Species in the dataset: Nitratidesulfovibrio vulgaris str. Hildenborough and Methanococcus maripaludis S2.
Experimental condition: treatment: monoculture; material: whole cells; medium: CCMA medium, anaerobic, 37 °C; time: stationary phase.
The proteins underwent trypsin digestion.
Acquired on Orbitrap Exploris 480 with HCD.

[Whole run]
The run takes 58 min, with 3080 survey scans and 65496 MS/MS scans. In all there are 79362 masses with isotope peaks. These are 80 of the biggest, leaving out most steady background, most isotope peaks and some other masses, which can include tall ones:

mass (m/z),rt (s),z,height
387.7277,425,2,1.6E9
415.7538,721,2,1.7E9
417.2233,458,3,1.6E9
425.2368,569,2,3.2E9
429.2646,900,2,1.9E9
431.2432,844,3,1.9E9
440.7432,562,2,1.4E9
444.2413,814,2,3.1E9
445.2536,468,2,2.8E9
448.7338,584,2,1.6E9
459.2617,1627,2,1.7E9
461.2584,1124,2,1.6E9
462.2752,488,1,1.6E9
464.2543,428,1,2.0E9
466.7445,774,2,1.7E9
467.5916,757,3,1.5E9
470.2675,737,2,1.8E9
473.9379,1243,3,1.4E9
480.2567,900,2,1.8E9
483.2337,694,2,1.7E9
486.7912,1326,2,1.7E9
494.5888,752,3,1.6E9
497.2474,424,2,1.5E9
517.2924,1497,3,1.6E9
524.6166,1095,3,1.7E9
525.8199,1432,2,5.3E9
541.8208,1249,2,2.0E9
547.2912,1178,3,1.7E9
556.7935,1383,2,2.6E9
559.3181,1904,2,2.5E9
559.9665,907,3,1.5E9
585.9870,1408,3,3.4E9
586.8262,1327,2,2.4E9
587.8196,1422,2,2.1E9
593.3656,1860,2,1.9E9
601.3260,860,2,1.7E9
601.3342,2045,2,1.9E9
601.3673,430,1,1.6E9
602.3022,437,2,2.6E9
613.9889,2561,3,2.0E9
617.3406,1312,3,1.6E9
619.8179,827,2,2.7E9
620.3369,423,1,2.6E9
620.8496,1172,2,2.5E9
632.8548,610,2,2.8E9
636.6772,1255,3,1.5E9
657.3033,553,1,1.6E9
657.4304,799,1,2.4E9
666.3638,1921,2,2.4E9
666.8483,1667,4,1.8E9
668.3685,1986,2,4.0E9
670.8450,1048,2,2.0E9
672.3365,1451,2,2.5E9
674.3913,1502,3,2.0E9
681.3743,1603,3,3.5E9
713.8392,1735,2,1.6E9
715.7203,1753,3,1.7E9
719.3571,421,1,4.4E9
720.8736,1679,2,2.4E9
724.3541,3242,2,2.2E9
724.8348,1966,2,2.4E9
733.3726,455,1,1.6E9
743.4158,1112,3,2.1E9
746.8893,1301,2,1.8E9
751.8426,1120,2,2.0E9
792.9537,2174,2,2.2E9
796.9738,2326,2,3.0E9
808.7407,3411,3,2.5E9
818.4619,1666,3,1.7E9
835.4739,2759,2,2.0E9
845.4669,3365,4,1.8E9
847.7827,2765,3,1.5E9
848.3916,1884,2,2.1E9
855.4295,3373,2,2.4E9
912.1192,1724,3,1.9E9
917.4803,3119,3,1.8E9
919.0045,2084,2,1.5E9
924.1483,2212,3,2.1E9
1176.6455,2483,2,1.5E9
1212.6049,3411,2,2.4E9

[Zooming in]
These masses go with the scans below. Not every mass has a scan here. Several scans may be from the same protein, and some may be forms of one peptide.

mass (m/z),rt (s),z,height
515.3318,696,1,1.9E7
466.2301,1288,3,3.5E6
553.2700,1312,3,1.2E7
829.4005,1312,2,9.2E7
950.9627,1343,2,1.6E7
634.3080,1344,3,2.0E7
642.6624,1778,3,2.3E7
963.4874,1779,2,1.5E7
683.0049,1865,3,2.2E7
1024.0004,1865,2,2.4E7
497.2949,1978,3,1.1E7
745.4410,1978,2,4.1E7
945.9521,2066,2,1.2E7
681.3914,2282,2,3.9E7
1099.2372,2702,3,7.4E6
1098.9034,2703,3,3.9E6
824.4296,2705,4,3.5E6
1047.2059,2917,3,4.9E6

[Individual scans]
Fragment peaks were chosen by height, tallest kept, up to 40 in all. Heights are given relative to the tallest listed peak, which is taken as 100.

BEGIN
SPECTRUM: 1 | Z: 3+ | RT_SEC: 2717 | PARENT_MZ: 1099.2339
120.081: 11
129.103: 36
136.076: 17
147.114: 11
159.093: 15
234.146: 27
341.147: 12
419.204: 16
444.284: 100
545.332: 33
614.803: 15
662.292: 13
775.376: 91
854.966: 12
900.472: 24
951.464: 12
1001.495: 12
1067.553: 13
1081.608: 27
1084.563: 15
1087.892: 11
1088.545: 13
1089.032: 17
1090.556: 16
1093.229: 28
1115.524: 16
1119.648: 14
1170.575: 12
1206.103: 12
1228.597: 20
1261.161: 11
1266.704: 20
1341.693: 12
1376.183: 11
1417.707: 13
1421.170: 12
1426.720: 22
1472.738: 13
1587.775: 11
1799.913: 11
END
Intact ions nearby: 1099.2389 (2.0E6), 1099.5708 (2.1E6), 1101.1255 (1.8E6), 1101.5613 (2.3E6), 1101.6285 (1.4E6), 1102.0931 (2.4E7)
Fragment ions: y1 +K at 147.114, y2 +S at 234.146, y4 +PL at 444.284, y5 +T at 545.332, y10 at 1119.648, y11 +F at 1266.704, y15²⁺ at 854.966, y22²⁺ at 1261.161, b3 +RFD at 419.204, b5 +NE at 662.292, b6 +I at 775.376, b9 +PEN at 1115.524, b10 +I at 1228.597, b10²⁺ at 614.803, b11 +L at 1341.693, b12 +M at 1472.738, b13 +D at 1587.775, b18²⁺ at 1089.032, b19²⁺ +Y at 1170.575, b23²⁺ at 1376.183, b24²⁺ +T at 1426.720, y1-H2O at 129.103, b24-H2O²⁺ at 1417.707, prec-H2O³⁺ at 1093.229, internal PEN at 341.147, F immonium at 120.081, Y immonium at 136.076
Proposed sequence: RFDNEIPENILMDAN[Deamidated]QKFYANLITPLSK
Confidence: low
Next best: RFDNEIPENILMDANQ[Deamidated]KFYANLITPLSK (very low)
Protein: Flavodoxin:Beta-lactamase-like (MMP1135, Q6LY56)

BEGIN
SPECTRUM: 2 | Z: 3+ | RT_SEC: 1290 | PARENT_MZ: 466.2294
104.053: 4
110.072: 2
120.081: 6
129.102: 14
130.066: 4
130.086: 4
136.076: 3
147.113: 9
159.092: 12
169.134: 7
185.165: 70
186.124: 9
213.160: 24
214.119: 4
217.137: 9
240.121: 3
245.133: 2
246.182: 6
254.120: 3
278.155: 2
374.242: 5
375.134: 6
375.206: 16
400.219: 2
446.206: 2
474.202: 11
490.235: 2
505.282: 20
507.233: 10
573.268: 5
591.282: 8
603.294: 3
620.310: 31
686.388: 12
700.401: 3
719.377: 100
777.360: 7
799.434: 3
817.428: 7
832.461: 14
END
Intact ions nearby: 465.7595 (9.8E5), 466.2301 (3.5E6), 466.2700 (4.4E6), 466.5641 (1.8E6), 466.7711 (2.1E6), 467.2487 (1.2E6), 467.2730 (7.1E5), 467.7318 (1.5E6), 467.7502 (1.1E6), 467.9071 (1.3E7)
Fragment ions: y1 +K at 147.113, y2 +M at 278.155, y3 +P at 375.206, y4 +D at 490.235, y5 +T at 591.282, y6 +W at 777.360, b5 at 507.233, b5²⁺ at 254.120, b6 +I at 620.310, y1-H2O at 129.102, y1-NH3 at 130.086, y5-H2O at 573.268, b6-NH3 at 603.294, M immonium at 104.053, H immonium at 110.072, W immonium at 159.092
Proposed sequence: PSHGQIWTDPMK
Confidence: high
Protein: Flavodoxin:Beta-lactamase-like (MMP1135, Q6LY56)

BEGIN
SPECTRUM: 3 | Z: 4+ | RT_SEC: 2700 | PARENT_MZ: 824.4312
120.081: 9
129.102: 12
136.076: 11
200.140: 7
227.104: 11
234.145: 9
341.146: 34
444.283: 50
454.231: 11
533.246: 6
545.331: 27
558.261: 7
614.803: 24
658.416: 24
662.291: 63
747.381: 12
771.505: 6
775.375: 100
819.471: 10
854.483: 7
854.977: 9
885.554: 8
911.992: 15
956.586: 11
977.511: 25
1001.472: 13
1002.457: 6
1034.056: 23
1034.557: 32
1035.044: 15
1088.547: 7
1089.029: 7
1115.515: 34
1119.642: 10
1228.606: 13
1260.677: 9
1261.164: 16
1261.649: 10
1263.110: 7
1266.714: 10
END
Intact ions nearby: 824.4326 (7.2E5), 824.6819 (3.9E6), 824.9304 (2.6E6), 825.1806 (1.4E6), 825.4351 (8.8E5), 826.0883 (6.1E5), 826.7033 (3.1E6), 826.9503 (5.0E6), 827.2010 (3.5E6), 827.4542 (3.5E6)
Fragment ions: y2 +SK at 234.145, y4 +PL at 444.283, y5 +T at 545.331, y6 +I at 658.416, y7 +L at 771.505, y9 +AN at 956.586, y10 +Y at 1119.642, y11 +F at 1266.714, y15²⁺ at 854.483, y16²⁺ +D at 911.992, y17²⁺ +M at 977.511, y18²⁺ +L at 1034.056, y22²⁺ at 1260.677, b4 at 533.246, b5 +E at 662.291, b6 +I at 775.375, b8 +PE at 1001.472, b9 +N at 1115.515, b9²⁺ at 558.261, b10 +I at 1228.606, b10²⁺ at 614.803, y1-H2O at 129.102, a6 at 747.381, internal PE at 227.104, internal PEN at 341.146, internal NEIP at 454.231, F immonium at 120.081, Y immonium at 136.076, y15²⁺+i at 854.977, y18²⁺+i at 1034.557
Proposed sequence: RFDNEIPENILMDANQKFYANLITPLSK
Confidence: high
Protein: Flavodoxin:Beta-lactamase-like (MMP1135, Q6LY56)

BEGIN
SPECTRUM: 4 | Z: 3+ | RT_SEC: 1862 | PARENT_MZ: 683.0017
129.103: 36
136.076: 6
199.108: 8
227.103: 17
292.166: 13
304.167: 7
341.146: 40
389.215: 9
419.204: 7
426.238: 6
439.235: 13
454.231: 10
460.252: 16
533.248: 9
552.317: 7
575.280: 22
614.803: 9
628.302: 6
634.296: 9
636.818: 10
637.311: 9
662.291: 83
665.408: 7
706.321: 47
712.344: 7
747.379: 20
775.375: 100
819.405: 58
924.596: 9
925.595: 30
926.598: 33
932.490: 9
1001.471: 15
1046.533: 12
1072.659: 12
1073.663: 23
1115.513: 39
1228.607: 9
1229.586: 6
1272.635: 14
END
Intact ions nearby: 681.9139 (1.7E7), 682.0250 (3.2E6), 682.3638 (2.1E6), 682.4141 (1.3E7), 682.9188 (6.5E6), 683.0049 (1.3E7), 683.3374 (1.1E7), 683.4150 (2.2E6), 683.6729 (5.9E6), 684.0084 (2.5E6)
Compared with scan 3, this peptide measures about 1247.71 Da lighter. Recurring here: that scan's b4, b5, b6, b8, b9, b10 and b10²⁺. Moved by the same mass, divided by the ion's charge: that scan's y22²⁺ to 636.818 (y11²⁺ here).
Fragment ions: y3 +NQK at 389.215, y4 +A at 460.252, y5 +D at 575.280, y6 +M at 706.321, y7 +L at 819.405, y8 +I at 932.490, y9 +N at 1046.533, y11 +PE at 1272.635, y11²⁺ at 636.818, b3 +RFD at 419.204, b4 +N at 533.248, b5 +E at 662.291, b6 +I at 775.375, b8 +PE at 1001.471, b9 +N at 1115.513, b10 +I at 1228.607, b10²⁺ at 614.803, y1-H2O at 129.103, y11-NH3²⁺ at 628.302, a5 at 634.296, a6 at 747.379, internal PE-CO at 199.108, internal PE at 227.103, internal PEN at 341.146, internal NEIP at 454.231
Proposed sequence: RFDNEIPENILMDANQK
Confidence: high
Protein: Flavodoxin:Beta-lactamase-like (MMP1135, Q6LY56)

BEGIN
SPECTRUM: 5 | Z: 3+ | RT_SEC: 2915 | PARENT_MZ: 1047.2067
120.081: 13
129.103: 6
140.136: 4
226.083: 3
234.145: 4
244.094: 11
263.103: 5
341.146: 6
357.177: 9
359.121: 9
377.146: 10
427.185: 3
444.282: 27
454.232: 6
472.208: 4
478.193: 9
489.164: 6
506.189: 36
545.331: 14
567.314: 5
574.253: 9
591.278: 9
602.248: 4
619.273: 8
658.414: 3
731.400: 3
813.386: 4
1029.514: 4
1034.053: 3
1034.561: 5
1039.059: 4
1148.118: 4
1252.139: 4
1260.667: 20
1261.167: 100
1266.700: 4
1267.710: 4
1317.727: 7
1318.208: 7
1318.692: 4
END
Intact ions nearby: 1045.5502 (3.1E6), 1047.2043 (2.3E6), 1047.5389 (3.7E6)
Fragment ions: y2 +SK at 234.145, y4 +PL at 444.282, y5 +T at 545.331, y6 +I at 658.414, y11 at 1266.700, y18²⁺ at 1034.053, y22²⁺ at 1260.667, b2 +FD at 263.103, b3 +N at 377.146, b4 +E at 506.189, b5 +I at 619.273, y1-H2O at 129.103, y22-NH3²⁺ at 1252.139, b4-NH3 at 489.164, b5-NH3 at 602.248, a4 at 478.193, a5 at 591.278, internal NE-H2O at 226.083, internal NE at 244.094, internal PEN at 341.146, internal NEI at 357.177, internal DNE at 359.121, internal NEIP at 454.232, internal DNEI at 472.208, internal PENIL at 567.314, F immonium at 120.081, y18²⁺+i at 1034.561, y22²⁺+i at 1261.167, y11+i at 1267.710
Proposed sequence: FDNEIPENILMDANQKFYANLITPLSK at M+1
Confidence: medium
Protein: Flavodoxin:Beta-lactamase-like (MMP1135, Q6LY56), if the peptide is right

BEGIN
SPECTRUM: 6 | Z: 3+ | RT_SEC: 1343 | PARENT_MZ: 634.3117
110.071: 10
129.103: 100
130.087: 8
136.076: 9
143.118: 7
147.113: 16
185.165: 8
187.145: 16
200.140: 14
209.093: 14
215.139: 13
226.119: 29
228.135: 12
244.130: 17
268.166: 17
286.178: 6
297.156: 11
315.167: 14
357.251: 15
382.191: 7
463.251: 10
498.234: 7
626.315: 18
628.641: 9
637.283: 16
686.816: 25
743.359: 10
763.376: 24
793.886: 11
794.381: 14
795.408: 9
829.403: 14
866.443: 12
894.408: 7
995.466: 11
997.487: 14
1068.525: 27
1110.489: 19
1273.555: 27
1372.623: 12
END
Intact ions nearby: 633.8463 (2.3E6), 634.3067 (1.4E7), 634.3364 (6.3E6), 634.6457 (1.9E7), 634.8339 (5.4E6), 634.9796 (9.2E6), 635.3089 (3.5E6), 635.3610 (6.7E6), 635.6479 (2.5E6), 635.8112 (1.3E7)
Fragment ions: y1 +K at 147.113, y4 +STQ at 463.251, y5 +Y at 626.315, y6 +H at 763.376, y6²⁺ at 382.191, y7 +M at 894.408, y8 +T at 995.466, y8²⁺ at 498.234, y9 +D at 1110.489, y10 +Y at 1273.555, y10²⁺ at 637.283, y11 +V at 1372.623, y11²⁺ at 686.816, y12²⁺ +I at 743.359, y13²⁺ +T at 793.886, y14²⁺ +A at 829.403, b2 +DK at 244.130, b3 +A at 315.167, y1-H2O at 129.103, y1-NH3 at 130.087, b2-H2O at 226.119, b3-H2O at 297.156, prec-NH3³⁺ at 628.641, internal TI-CO at 187.145, internal TI at 215.139, internal ATI-H2O at 268.166, internal ATI at 286.178, H immonium at 110.071, Y immonium at 136.076, y13²⁺+i at 794.381
Proposed sequence: DKATIVYDTMHYSTQK
Confidence: high
Protein: Flavodoxin:Beta-lactamase-like (MMP1135, Q6LY56)
Further peaks fit a co-eluting peptide: AKAMAAFVMAEK [z=2] - b2 at 200.140, y7 at 795.408, y8 at 866.443, y9 at 997.487, y10 at 1068.525

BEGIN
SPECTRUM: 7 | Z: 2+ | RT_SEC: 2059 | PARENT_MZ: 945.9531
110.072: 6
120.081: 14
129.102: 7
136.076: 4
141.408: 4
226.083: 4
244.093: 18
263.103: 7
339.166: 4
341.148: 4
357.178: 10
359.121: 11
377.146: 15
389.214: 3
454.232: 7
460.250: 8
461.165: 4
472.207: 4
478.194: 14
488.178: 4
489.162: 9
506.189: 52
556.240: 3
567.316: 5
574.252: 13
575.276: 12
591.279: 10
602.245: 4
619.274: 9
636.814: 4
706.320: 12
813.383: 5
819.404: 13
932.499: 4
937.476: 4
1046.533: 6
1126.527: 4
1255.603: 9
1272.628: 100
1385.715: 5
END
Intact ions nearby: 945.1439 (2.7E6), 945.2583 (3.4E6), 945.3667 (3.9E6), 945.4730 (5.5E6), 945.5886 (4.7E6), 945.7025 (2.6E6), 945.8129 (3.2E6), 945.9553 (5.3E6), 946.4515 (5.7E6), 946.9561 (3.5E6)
Compared with scan 4, this peptide measures about 156.09 Da lighter. The peaks in common include scan 4's y3, y4, y5, y6, y7, y9, y11 and y11²⁺. Moved by the same mass: scan 4's b5 to 506.189 (b4 here), b6 to 619.274 (b5 here).
Fragment ions: y3 +NQK at 389.214, y4 +A at 460.250, y5 +D at 575.276, y6 +M at 706.320, y7 +L at 819.404, y9 +NI at 1046.533, y11 +PE at 1272.628, y11²⁺ at 636.814, y12 +I at 1385.715, b2 +FD at 263.103, b3 +N at 377.146, b4 +E at 506.189, b5 +I at 619.274, y1-H2O at 129.102, y11-NH3 at 1255.603, b4-H2O at 488.178, b4-NH3 at 489.162, b5-NH3 at 602.245, a4 at 478.194, a5 at 591.279, internal NE-H2O at 226.083, internal NE at 244.093, internal NEI-H2O at 339.166, internal PEN at 341.148, internal NEI at 357.178, internal DNE at 359.121, internal NEIP at 454.232, internal DNEI at 472.207, internal PENIL at 567.316, F immonium at 120.081
Proposed sequence: FDNEIPENILMDANQK
Confidence: high
Protein: Flavodoxin:Beta-lactamase-like (MMP1135, Q6LY56)

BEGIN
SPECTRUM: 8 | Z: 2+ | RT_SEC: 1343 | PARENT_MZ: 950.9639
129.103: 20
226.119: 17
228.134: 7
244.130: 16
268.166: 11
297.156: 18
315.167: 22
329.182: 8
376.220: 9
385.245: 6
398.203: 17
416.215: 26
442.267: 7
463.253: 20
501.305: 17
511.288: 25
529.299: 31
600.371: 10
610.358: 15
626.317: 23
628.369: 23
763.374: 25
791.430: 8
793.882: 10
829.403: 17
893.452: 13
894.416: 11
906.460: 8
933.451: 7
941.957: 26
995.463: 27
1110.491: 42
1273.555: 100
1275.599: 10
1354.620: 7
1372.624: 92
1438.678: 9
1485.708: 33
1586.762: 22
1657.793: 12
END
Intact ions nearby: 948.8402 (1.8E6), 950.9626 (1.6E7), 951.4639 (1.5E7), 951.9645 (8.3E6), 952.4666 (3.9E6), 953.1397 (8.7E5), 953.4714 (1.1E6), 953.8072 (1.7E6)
The same neutral mass as scan 6, in a different charge state and at about the same time. The peaks in common include that scan's y6, y7, y8, y9, y10, y11, y13²⁺ and y14²⁺.
Fragment ions: y3 +TQK at 376.220, y4 +S at 463.253, y5 +Y at 626.317, y6 +H at 763.374, y7 +M at 894.416, y8 +T at 995.463, y9 +D at 1110.491, y10 +Y at 1273.555, y11 +V at 1372.624, y12 +I at 1485.708, y13 +T at 1586.762, y13²⁺ at 793.882, y14 +A at 1657.793, y14²⁺ at 829.403, y15²⁺ +K at 893.452, b2 +DK at 244.130, b3 +A at 315.167, b4 +T at 416.215, b5 +I at 529.299, b6 +V at 628.369, b7 +Y at 791.430, b8 +D at 906.460, b11 +TMH at 1275.599, b12 +Y at 1438.678, y1-H2O at 129.103, y11-H2O at 1354.620, b2-H2O at 226.119, b3-H2O at 297.156, b4-H2O at 398.203, b5-H2O at 511.288, b6-H2O at 610.358, a5 at 501.305, a6 at 600.371, prec-H2O²⁺ at 941.957, internal ATIV at 385.245
Proposed sequence: DKATIVYDTMHYSTQK
Confidence: high
Protein: Flavodoxin:Beta-lactamase-like (MMP1135, Q6LY56)

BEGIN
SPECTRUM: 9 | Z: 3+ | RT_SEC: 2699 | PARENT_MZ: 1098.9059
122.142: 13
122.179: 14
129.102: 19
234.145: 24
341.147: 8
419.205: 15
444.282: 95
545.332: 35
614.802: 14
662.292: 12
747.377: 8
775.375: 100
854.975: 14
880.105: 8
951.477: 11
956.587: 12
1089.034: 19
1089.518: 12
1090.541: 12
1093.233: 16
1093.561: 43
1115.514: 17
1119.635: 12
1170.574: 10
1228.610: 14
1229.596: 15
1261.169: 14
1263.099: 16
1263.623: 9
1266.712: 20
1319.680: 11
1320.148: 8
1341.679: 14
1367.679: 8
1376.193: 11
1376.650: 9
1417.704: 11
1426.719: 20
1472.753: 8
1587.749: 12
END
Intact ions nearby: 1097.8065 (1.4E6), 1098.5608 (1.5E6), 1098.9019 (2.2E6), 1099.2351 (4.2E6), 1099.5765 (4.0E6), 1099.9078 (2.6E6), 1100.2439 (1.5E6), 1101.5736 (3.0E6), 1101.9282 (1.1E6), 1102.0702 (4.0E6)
Same neutral mass as scan 3, at another charge and at about the same time. Shared peaks include scan 3's b9, b10²⁺, y2, y4, y5, y9, y10 and y11.
Fragment ions: y2 +SK at 234.145, y4 +PL at 444.282, y5 +T at 545.332, y9 at 956.587, y10 +Y at 1119.635, y11 +F at 1266.712, b3 +RFD at 419.205, b5 +NE at 662.292, b6 +I at 775.375, b9 +PEN at 1115.514, b10²⁺ +I at 614.802, b11 +L at 1341.679, b13 +MD at 1587.749, y1-H2O at 129.102, b24-NH3²⁺ at 1417.704, a6 at 747.377, prec-NH3³⁺ at 1093.233, internal PEN at 341.147, prec-NH3³⁺+i at 1093.561
Proposed sequence: RFDNEIPENILMDANQKFYANLITPLSK
Confidence: fairly high
Protein: Flavodoxin:Beta-lactamase-like (MMP1135, Q6LY56)

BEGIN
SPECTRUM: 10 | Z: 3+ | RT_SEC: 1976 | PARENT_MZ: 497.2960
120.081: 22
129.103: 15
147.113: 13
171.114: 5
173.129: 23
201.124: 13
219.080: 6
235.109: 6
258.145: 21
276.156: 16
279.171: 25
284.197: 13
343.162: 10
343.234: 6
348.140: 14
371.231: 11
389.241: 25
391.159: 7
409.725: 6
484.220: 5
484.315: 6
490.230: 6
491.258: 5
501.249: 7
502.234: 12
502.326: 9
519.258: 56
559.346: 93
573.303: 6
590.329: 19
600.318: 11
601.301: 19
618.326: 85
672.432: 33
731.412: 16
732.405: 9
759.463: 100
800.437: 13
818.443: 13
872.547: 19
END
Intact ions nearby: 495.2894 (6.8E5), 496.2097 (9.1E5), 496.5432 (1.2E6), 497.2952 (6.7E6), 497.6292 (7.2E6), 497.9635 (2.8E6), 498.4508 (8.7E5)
Fragment ions: y1 +K at 147.113, y2 +E at 276.156, y3 +L at 389.241, y4 +L at 502.326, y5 +G at 559.346, y6 +L at 672.432, y7 +S at 759.463, y8 +I at 872.547, b4 at 519.258, b5 +V at 618.326, b6 +I at 731.412, b7 +S at 818.443, b7²⁺ at 409.725, y1-H2O at 129.103, y2-H2O at 258.145, y3-H2O at 371.231, y4-H2O at 484.315, b4-H2O at 501.249, b4-NH3 at 502.234, b5-H2O at 600.318, b5-NH3 at 601.301, b7-H2O at 800.437, a5 at 590.329, internal LG at 171.114, internal IS-CO at 173.129, internal IS at 201.124, internal LGL at 284.197, internal NEV at 343.162, internal FNE at 391.159, internal FNEV at 490.230, F immonium at 120.081
Proposed sequence: KFNEVISLGLLEK
Confidence: high
Protein: Flavodoxin:Beta-lactamase-like (MMP1135, Q6LY56)

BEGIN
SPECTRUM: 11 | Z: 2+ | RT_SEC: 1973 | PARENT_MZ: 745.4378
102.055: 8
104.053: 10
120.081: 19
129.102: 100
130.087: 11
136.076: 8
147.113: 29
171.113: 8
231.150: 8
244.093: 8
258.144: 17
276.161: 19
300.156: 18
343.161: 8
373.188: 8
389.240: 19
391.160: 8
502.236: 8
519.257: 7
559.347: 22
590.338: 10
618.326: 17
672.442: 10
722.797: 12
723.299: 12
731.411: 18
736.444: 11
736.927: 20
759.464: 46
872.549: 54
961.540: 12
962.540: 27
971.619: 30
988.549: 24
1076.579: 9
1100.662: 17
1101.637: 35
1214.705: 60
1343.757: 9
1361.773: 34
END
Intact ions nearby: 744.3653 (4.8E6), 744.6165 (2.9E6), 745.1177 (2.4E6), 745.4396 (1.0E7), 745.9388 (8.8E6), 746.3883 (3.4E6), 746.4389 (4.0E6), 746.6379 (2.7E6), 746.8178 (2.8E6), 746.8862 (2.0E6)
Same neutral mass as scan 10, at another charge and at about the same time. Recurring here: scan 10's b4, b5, b6, y1, y3, y5, y7 and y8.
Fragment ions: y1 +K at 147.113, y3 +LE at 389.240, y5 +GL at 559.347, y7 +SL at 759.464, y8 +I at 872.549, y9 +V at 971.619, y10 +E at 1100.662, y12 +FN at 1361.773, b4 at 519.257, b5 +V at 618.326, b6 +I at 731.411, b9 +SLG at 988.549, b10 +L at 1101.637, b12 +LE at 1343.757, y1-H2O at 129.102, y1-NH3 at 130.087, y2-H2O at 258.144, b3-NH3 at 373.188, b4-NH3 at 502.236, prec-NH3²⁺ at 736.927, internal LG at 171.113, internal NE at 244.093, internal NEV at 343.161, internal FNE at 391.160, E immonium at 102.055, F immonium at 120.081
Proposed sequence: KFNEVISLGLLEK
Confidence: high
Protein: Flavodoxin:Beta-lactamase-like (MMP1135, Q6LY56)

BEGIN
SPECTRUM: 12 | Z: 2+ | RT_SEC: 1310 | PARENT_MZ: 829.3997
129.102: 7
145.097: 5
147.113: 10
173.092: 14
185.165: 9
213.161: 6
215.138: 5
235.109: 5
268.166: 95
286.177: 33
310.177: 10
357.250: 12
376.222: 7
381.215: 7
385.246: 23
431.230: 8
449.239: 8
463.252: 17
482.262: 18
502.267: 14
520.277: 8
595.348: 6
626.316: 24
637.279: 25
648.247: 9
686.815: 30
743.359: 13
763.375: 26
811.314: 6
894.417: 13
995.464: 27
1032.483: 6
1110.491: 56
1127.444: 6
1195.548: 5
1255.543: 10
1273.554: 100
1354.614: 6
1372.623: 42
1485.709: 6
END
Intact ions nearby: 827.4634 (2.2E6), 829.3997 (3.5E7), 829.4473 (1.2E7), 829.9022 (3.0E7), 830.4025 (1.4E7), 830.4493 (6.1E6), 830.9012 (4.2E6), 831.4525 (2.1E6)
Relative to scan 8, this peptide measures about 243.13 Da lighter. Shared peaks include that scan's y5, y6, y7, y8, y9, y10, y11 and y12. Shifted by that mass: that scan's b4 to 173.092 (b2 here), b5 to 286.177 (b3 here), b6 to 385.246 (b4 here), b11 to 1032.483 (b9 here), b12 to 1195.548 (b10 here).
Fragment ions: y1 +K at 147.113, y3 +TQ at 376.222, y4 +S at 463.252, y5 +Y at 626.316, y6 +H at 763.375, y7 +M at 894.417, y8 +T at 995.464, y9 +D at 1110.491, y10 +Y at 1273.554, y10²⁺ at 637.279, y11 +V at 1372.623, y11²⁺ at 686.815, y12 +I at 1485.709, y12²⁺ at 743.359, b2 +AT at 173.092, b3 +I at 286.177, b4 +V at 385.246, b9 at 1032.483, b10 +Y at 1195.548, y1-H2O at 129.102, y10-H2O at 1255.543, y11-H2O at 1354.614, b3-H2O at 268.166, a2 at 145.097, a4 at 357.250, internal IV-CO at 185.165, internal IV at 213.161, internal TI at 215.138
Proposed sequence: ATIVYDTMHYSTQK
Confidence: high
Protein: Flavodoxin:Beta-lactamase-like (MMP1135, Q6LY56)

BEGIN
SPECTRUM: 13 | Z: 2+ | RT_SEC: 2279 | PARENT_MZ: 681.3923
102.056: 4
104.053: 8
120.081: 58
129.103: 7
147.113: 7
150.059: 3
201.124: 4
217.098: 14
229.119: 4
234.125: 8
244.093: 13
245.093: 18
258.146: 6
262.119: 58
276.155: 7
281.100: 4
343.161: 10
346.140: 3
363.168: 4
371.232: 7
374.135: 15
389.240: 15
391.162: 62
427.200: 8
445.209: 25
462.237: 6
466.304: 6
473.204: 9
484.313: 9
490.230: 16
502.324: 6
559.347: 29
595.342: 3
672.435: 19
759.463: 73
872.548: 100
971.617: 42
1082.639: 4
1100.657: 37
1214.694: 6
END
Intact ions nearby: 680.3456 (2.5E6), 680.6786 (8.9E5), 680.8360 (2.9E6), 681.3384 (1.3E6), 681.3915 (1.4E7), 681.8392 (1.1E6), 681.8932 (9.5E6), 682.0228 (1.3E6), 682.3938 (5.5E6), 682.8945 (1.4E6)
Compared with scan 11, the neutral mass is about 128.09 Da lighter. The peaks in common include that scan's y1, y3, y5, y7, y8, y9 and y10. Shifted by that mass: scan 11's b4 to 391.162 (b3 here), b5 to 490.230 (b4 here).
Fragment ions: y1 +K at 147.113, y2 +E at 276.155, y3 +L at 389.240, y4 +L at 502.324, y5 +G at 559.347, y6 +L at 672.435, y7 +S at 759.463, y8 +I at 872.548, y9 +V at 971.617, y10 +E at 1100.657, y11 +N at 1214.694, b2 +FN at 262.119, b3 +E at 391.162, b4 +V at 490.230, y1-H2O at 129.103, y2-H2O at 258.146, y3-H2O at 371.232, y4-H2O at 484.313, y10-H2O at 1082.639, b2-NH3 at 245.093, b3-NH3 at 374.135, b4-NH3 at 473.204, a2 at 234.125, a3 at 363.168, a4 at 462.237, internal IS at 201.124, internal EV at 229.119, internal NE at 244.093, internal NEV at 343.161, E immonium at 102.056, F immonium at 120.081
Proposed sequence: FNEVISLGLLEK
Confidence: high
Protein: Flavodoxin:Beta-lactamase-like (MMP1135, Q6LY56)

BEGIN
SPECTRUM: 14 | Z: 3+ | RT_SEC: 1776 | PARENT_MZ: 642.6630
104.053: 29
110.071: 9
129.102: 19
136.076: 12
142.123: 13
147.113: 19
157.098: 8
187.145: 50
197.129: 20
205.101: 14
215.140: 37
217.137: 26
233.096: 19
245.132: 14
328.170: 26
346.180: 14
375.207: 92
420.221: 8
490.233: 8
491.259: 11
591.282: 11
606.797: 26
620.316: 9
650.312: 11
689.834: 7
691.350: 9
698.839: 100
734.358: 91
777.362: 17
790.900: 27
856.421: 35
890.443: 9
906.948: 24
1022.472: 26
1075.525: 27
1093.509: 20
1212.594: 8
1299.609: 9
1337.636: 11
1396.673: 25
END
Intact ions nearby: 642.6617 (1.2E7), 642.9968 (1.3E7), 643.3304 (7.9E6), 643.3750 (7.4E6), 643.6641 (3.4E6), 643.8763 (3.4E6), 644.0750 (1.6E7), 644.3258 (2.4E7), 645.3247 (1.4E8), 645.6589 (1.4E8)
Compared with scan 2, the neutral mass is about 529.30 Da heavier. Recurring here: that scan's y1, y3, y4, y5 and y6.
Fragment ions: y1 +K at 147.113, y3 +PM at 375.207, y4 +D at 490.233, y5 +T at 591.282, y6 +W at 777.362, y7 +I at 890.443, y9 +GQ at 1075.525, y10 +H at 1212.594, y10²⁺ at 606.797, y11 +S at 1299.609, y11²⁺ at 650.312, y12 +P at 1396.673, y12²⁺ at 698.839, y13²⁺ +A at 734.358, y14²⁺ +I at 790.900, y15²⁺ +M at 856.421, y16²⁺ +T at 906.948, b2 +IT at 215.140, b3 +M at 346.180, y1-H2O at 129.102, y12-H2O²⁺ at 689.834, b2-H2O at 197.129, b3-H2O at 328.170, a2 at 187.145, internal TM-CO at 205.101, internal MI-CO at 217.137, internal TM at 233.096, internal MI at 245.132, internal PSHGQI at 620.316, M immonium at 104.053, H immonium at 110.071
Proposed sequence: ITMIAPSHGQIWTDPMK
Confidence: high
Protein: Flavodoxin:Beta-lactamase-like (MMP1135, Q6LY56)

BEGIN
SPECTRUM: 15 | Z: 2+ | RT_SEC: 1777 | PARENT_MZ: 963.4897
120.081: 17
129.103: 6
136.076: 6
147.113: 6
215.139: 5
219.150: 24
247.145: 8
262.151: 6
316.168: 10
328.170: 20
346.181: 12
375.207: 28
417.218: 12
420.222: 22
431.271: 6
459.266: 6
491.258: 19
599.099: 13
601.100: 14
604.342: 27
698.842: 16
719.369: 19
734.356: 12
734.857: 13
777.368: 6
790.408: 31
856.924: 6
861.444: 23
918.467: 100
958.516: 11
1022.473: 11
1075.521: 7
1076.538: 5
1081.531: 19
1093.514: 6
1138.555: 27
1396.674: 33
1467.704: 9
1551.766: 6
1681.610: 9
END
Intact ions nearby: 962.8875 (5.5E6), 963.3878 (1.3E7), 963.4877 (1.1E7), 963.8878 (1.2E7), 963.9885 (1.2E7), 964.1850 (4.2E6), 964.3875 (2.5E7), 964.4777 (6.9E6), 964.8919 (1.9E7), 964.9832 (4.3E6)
Same neutral mass as scan 14, at another charge and at about the same time. The peaks in common include scan 14's b3, y1, y3, y6, y9, y12, y12²⁺ and y13²⁺.
Fragment ions: y1 +K at 147.113, y3 +PM at 375.207, y6 +WTD at 777.368, y9 +GQI at 1075.521, y12 +PSH at 1396.674, y12²⁺ at 698.842, y13 +A at 1467.704, y13²⁺ at 734.356, b2 +IT at 215.139, b3 +M at 346.181, b4 +I at 459.266, b14 at 1551.766, y1-H2O at 129.103, b3-H2O at 328.170, b8-H2O²⁺ at 417.218, a4 at 431.271, internal MIA at 316.168, y13²⁺+i at 734.857
Proposed sequence: ITMIAPSHGQIWTDPMK
Confidence: high
Protein: Flavodoxin:Beta-lactamase-like (MMP1135, Q6LY56)

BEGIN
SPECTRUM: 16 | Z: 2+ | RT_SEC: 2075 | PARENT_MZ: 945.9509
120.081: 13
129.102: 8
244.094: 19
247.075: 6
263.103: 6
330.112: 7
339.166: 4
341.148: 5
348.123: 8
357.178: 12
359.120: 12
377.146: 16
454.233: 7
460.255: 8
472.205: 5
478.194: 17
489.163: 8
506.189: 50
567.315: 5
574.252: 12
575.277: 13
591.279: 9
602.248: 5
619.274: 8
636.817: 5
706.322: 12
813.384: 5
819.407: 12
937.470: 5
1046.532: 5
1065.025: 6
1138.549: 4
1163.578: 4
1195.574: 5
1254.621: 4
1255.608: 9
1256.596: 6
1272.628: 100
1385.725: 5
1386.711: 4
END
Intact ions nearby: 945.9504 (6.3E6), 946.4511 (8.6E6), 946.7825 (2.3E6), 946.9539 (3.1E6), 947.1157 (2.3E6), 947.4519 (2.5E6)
The same precursor as scan 7 and at about the same time. Recurring here: that scan's y4, y5, y6, y7, y9, y11, y11²⁺ and y12.
Fragment ions: y4 at 460.255, y5 +D at 575.277, y6 +M at 706.322, y7 +L at 819.407, y9 +NI at 1046.532, y11 +PE at 1272.628, y11²⁺ at 636.817, y12 +I at 1385.725, b2 +FD at 263.103, b3 +N at 377.146, b4 +E at 506.189, b5 +I at 619.274, y1-H2O at 129.102, y11-H2O at 1254.621, y11-NH3 at 1255.608, b4-NH3 at 489.163, b5-NH3 at 602.248, a4 at 478.194, a5 at 591.279, internal NE at 244.094, internal MD at 247.075, internal NEI-H2O at 339.166, internal PEN at 341.148, internal NEI at 357.178, internal DNE at 359.120, internal NEIP at 454.233, internal DNEI at 472.205, internal PENIL at 567.315, F immonium at 120.081
Proposed sequence: FDNEIPENILMDANQK
Confidence: high
Protein: Flavodoxin:Beta-lactamase-like (MMP1135, Q6LY56)

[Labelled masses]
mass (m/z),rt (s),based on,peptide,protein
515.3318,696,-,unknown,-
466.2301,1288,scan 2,PSHGQIWTDPMK,Flavodoxin:Beta-lactamase-like (Q6LY56)
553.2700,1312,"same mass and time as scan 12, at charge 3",ATIVYDTMHYSTQK,Flavodoxin:Beta-lactamase-like (Q6LY56)
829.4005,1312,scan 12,ATIVYDTMHYSTQK,Flavodoxin:Beta-lactamase-like (Q6LY56)
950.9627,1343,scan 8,DKATIVYDTMHYSTQK,Flavodoxin:Beta-lactamase-like (Q6LY56)
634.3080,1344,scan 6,DKATIVYDTMHYSTQK,Flavodoxin:Beta-lactamase-like (Q6LY56)
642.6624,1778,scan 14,ITMIAPSHGQIWTDPMK,Flavodoxin:Beta-lactamase-like (Q6LY56)
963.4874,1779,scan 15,ITMIAPSHGQIWTDPMK,Flavodoxin:Beta-lactamase-like (Q6LY56)
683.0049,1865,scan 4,RFDNEIPENILMDANQK,Flavodoxin:Beta-lactamase-like (Q6LY56)
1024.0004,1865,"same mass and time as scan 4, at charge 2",RFDNEIPENILMDANQK,Flavodoxin:Beta-lactamase-like (Q6LY56)
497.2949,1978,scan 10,KFNEVISLGLLEK,Flavodoxin:Beta-lactamase-like (Q6LY56)
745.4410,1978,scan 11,KFNEVISLGLLEK,Flavodoxin:Beta-lactamase-like (Q6LY56)
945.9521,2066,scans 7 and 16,FDNEIPENILMDANQK,Flavodoxin:Beta-lactamase-like (Q6LY56)
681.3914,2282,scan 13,FNEVISLGLLEK,Flavodoxin:Beta-lactamase-like (Q6LY56)
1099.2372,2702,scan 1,RFDNEIPENILMDAN[Deamidated]QKFYANLITPLSK (site uncertain),Flavodoxin:Beta-lactamase-like (Q6LY56)
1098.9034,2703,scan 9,RFDNEIPENILMDANQKFYANLITPLSK,Flavodoxin:Beta-lactamase-like (Q6LY56)
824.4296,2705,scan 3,RFDNEIPENILMDANQKFYANLITPLSK,Flavodoxin:Beta-lactamase-like (Q6LY56)
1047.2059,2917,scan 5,FDNEIPENILMDANQKFYANLITPLSK at M+1 (uncertain),"Flavodoxin:Beta-lactamase-like (Q6LY56), if the peptide is right"

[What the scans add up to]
- Scans 1, 2, 3, 4, 6, 7, 8, 9, 10, 11, 12, 13, 14, 15 and 16: 9 peptides of Flavodoxin:Beta-lactamase-like (MMP1135, Q6LY56). These scans cover residues 182-209, 214-243 and 258-273 of its 406 residues. Scan 5 may belong here too.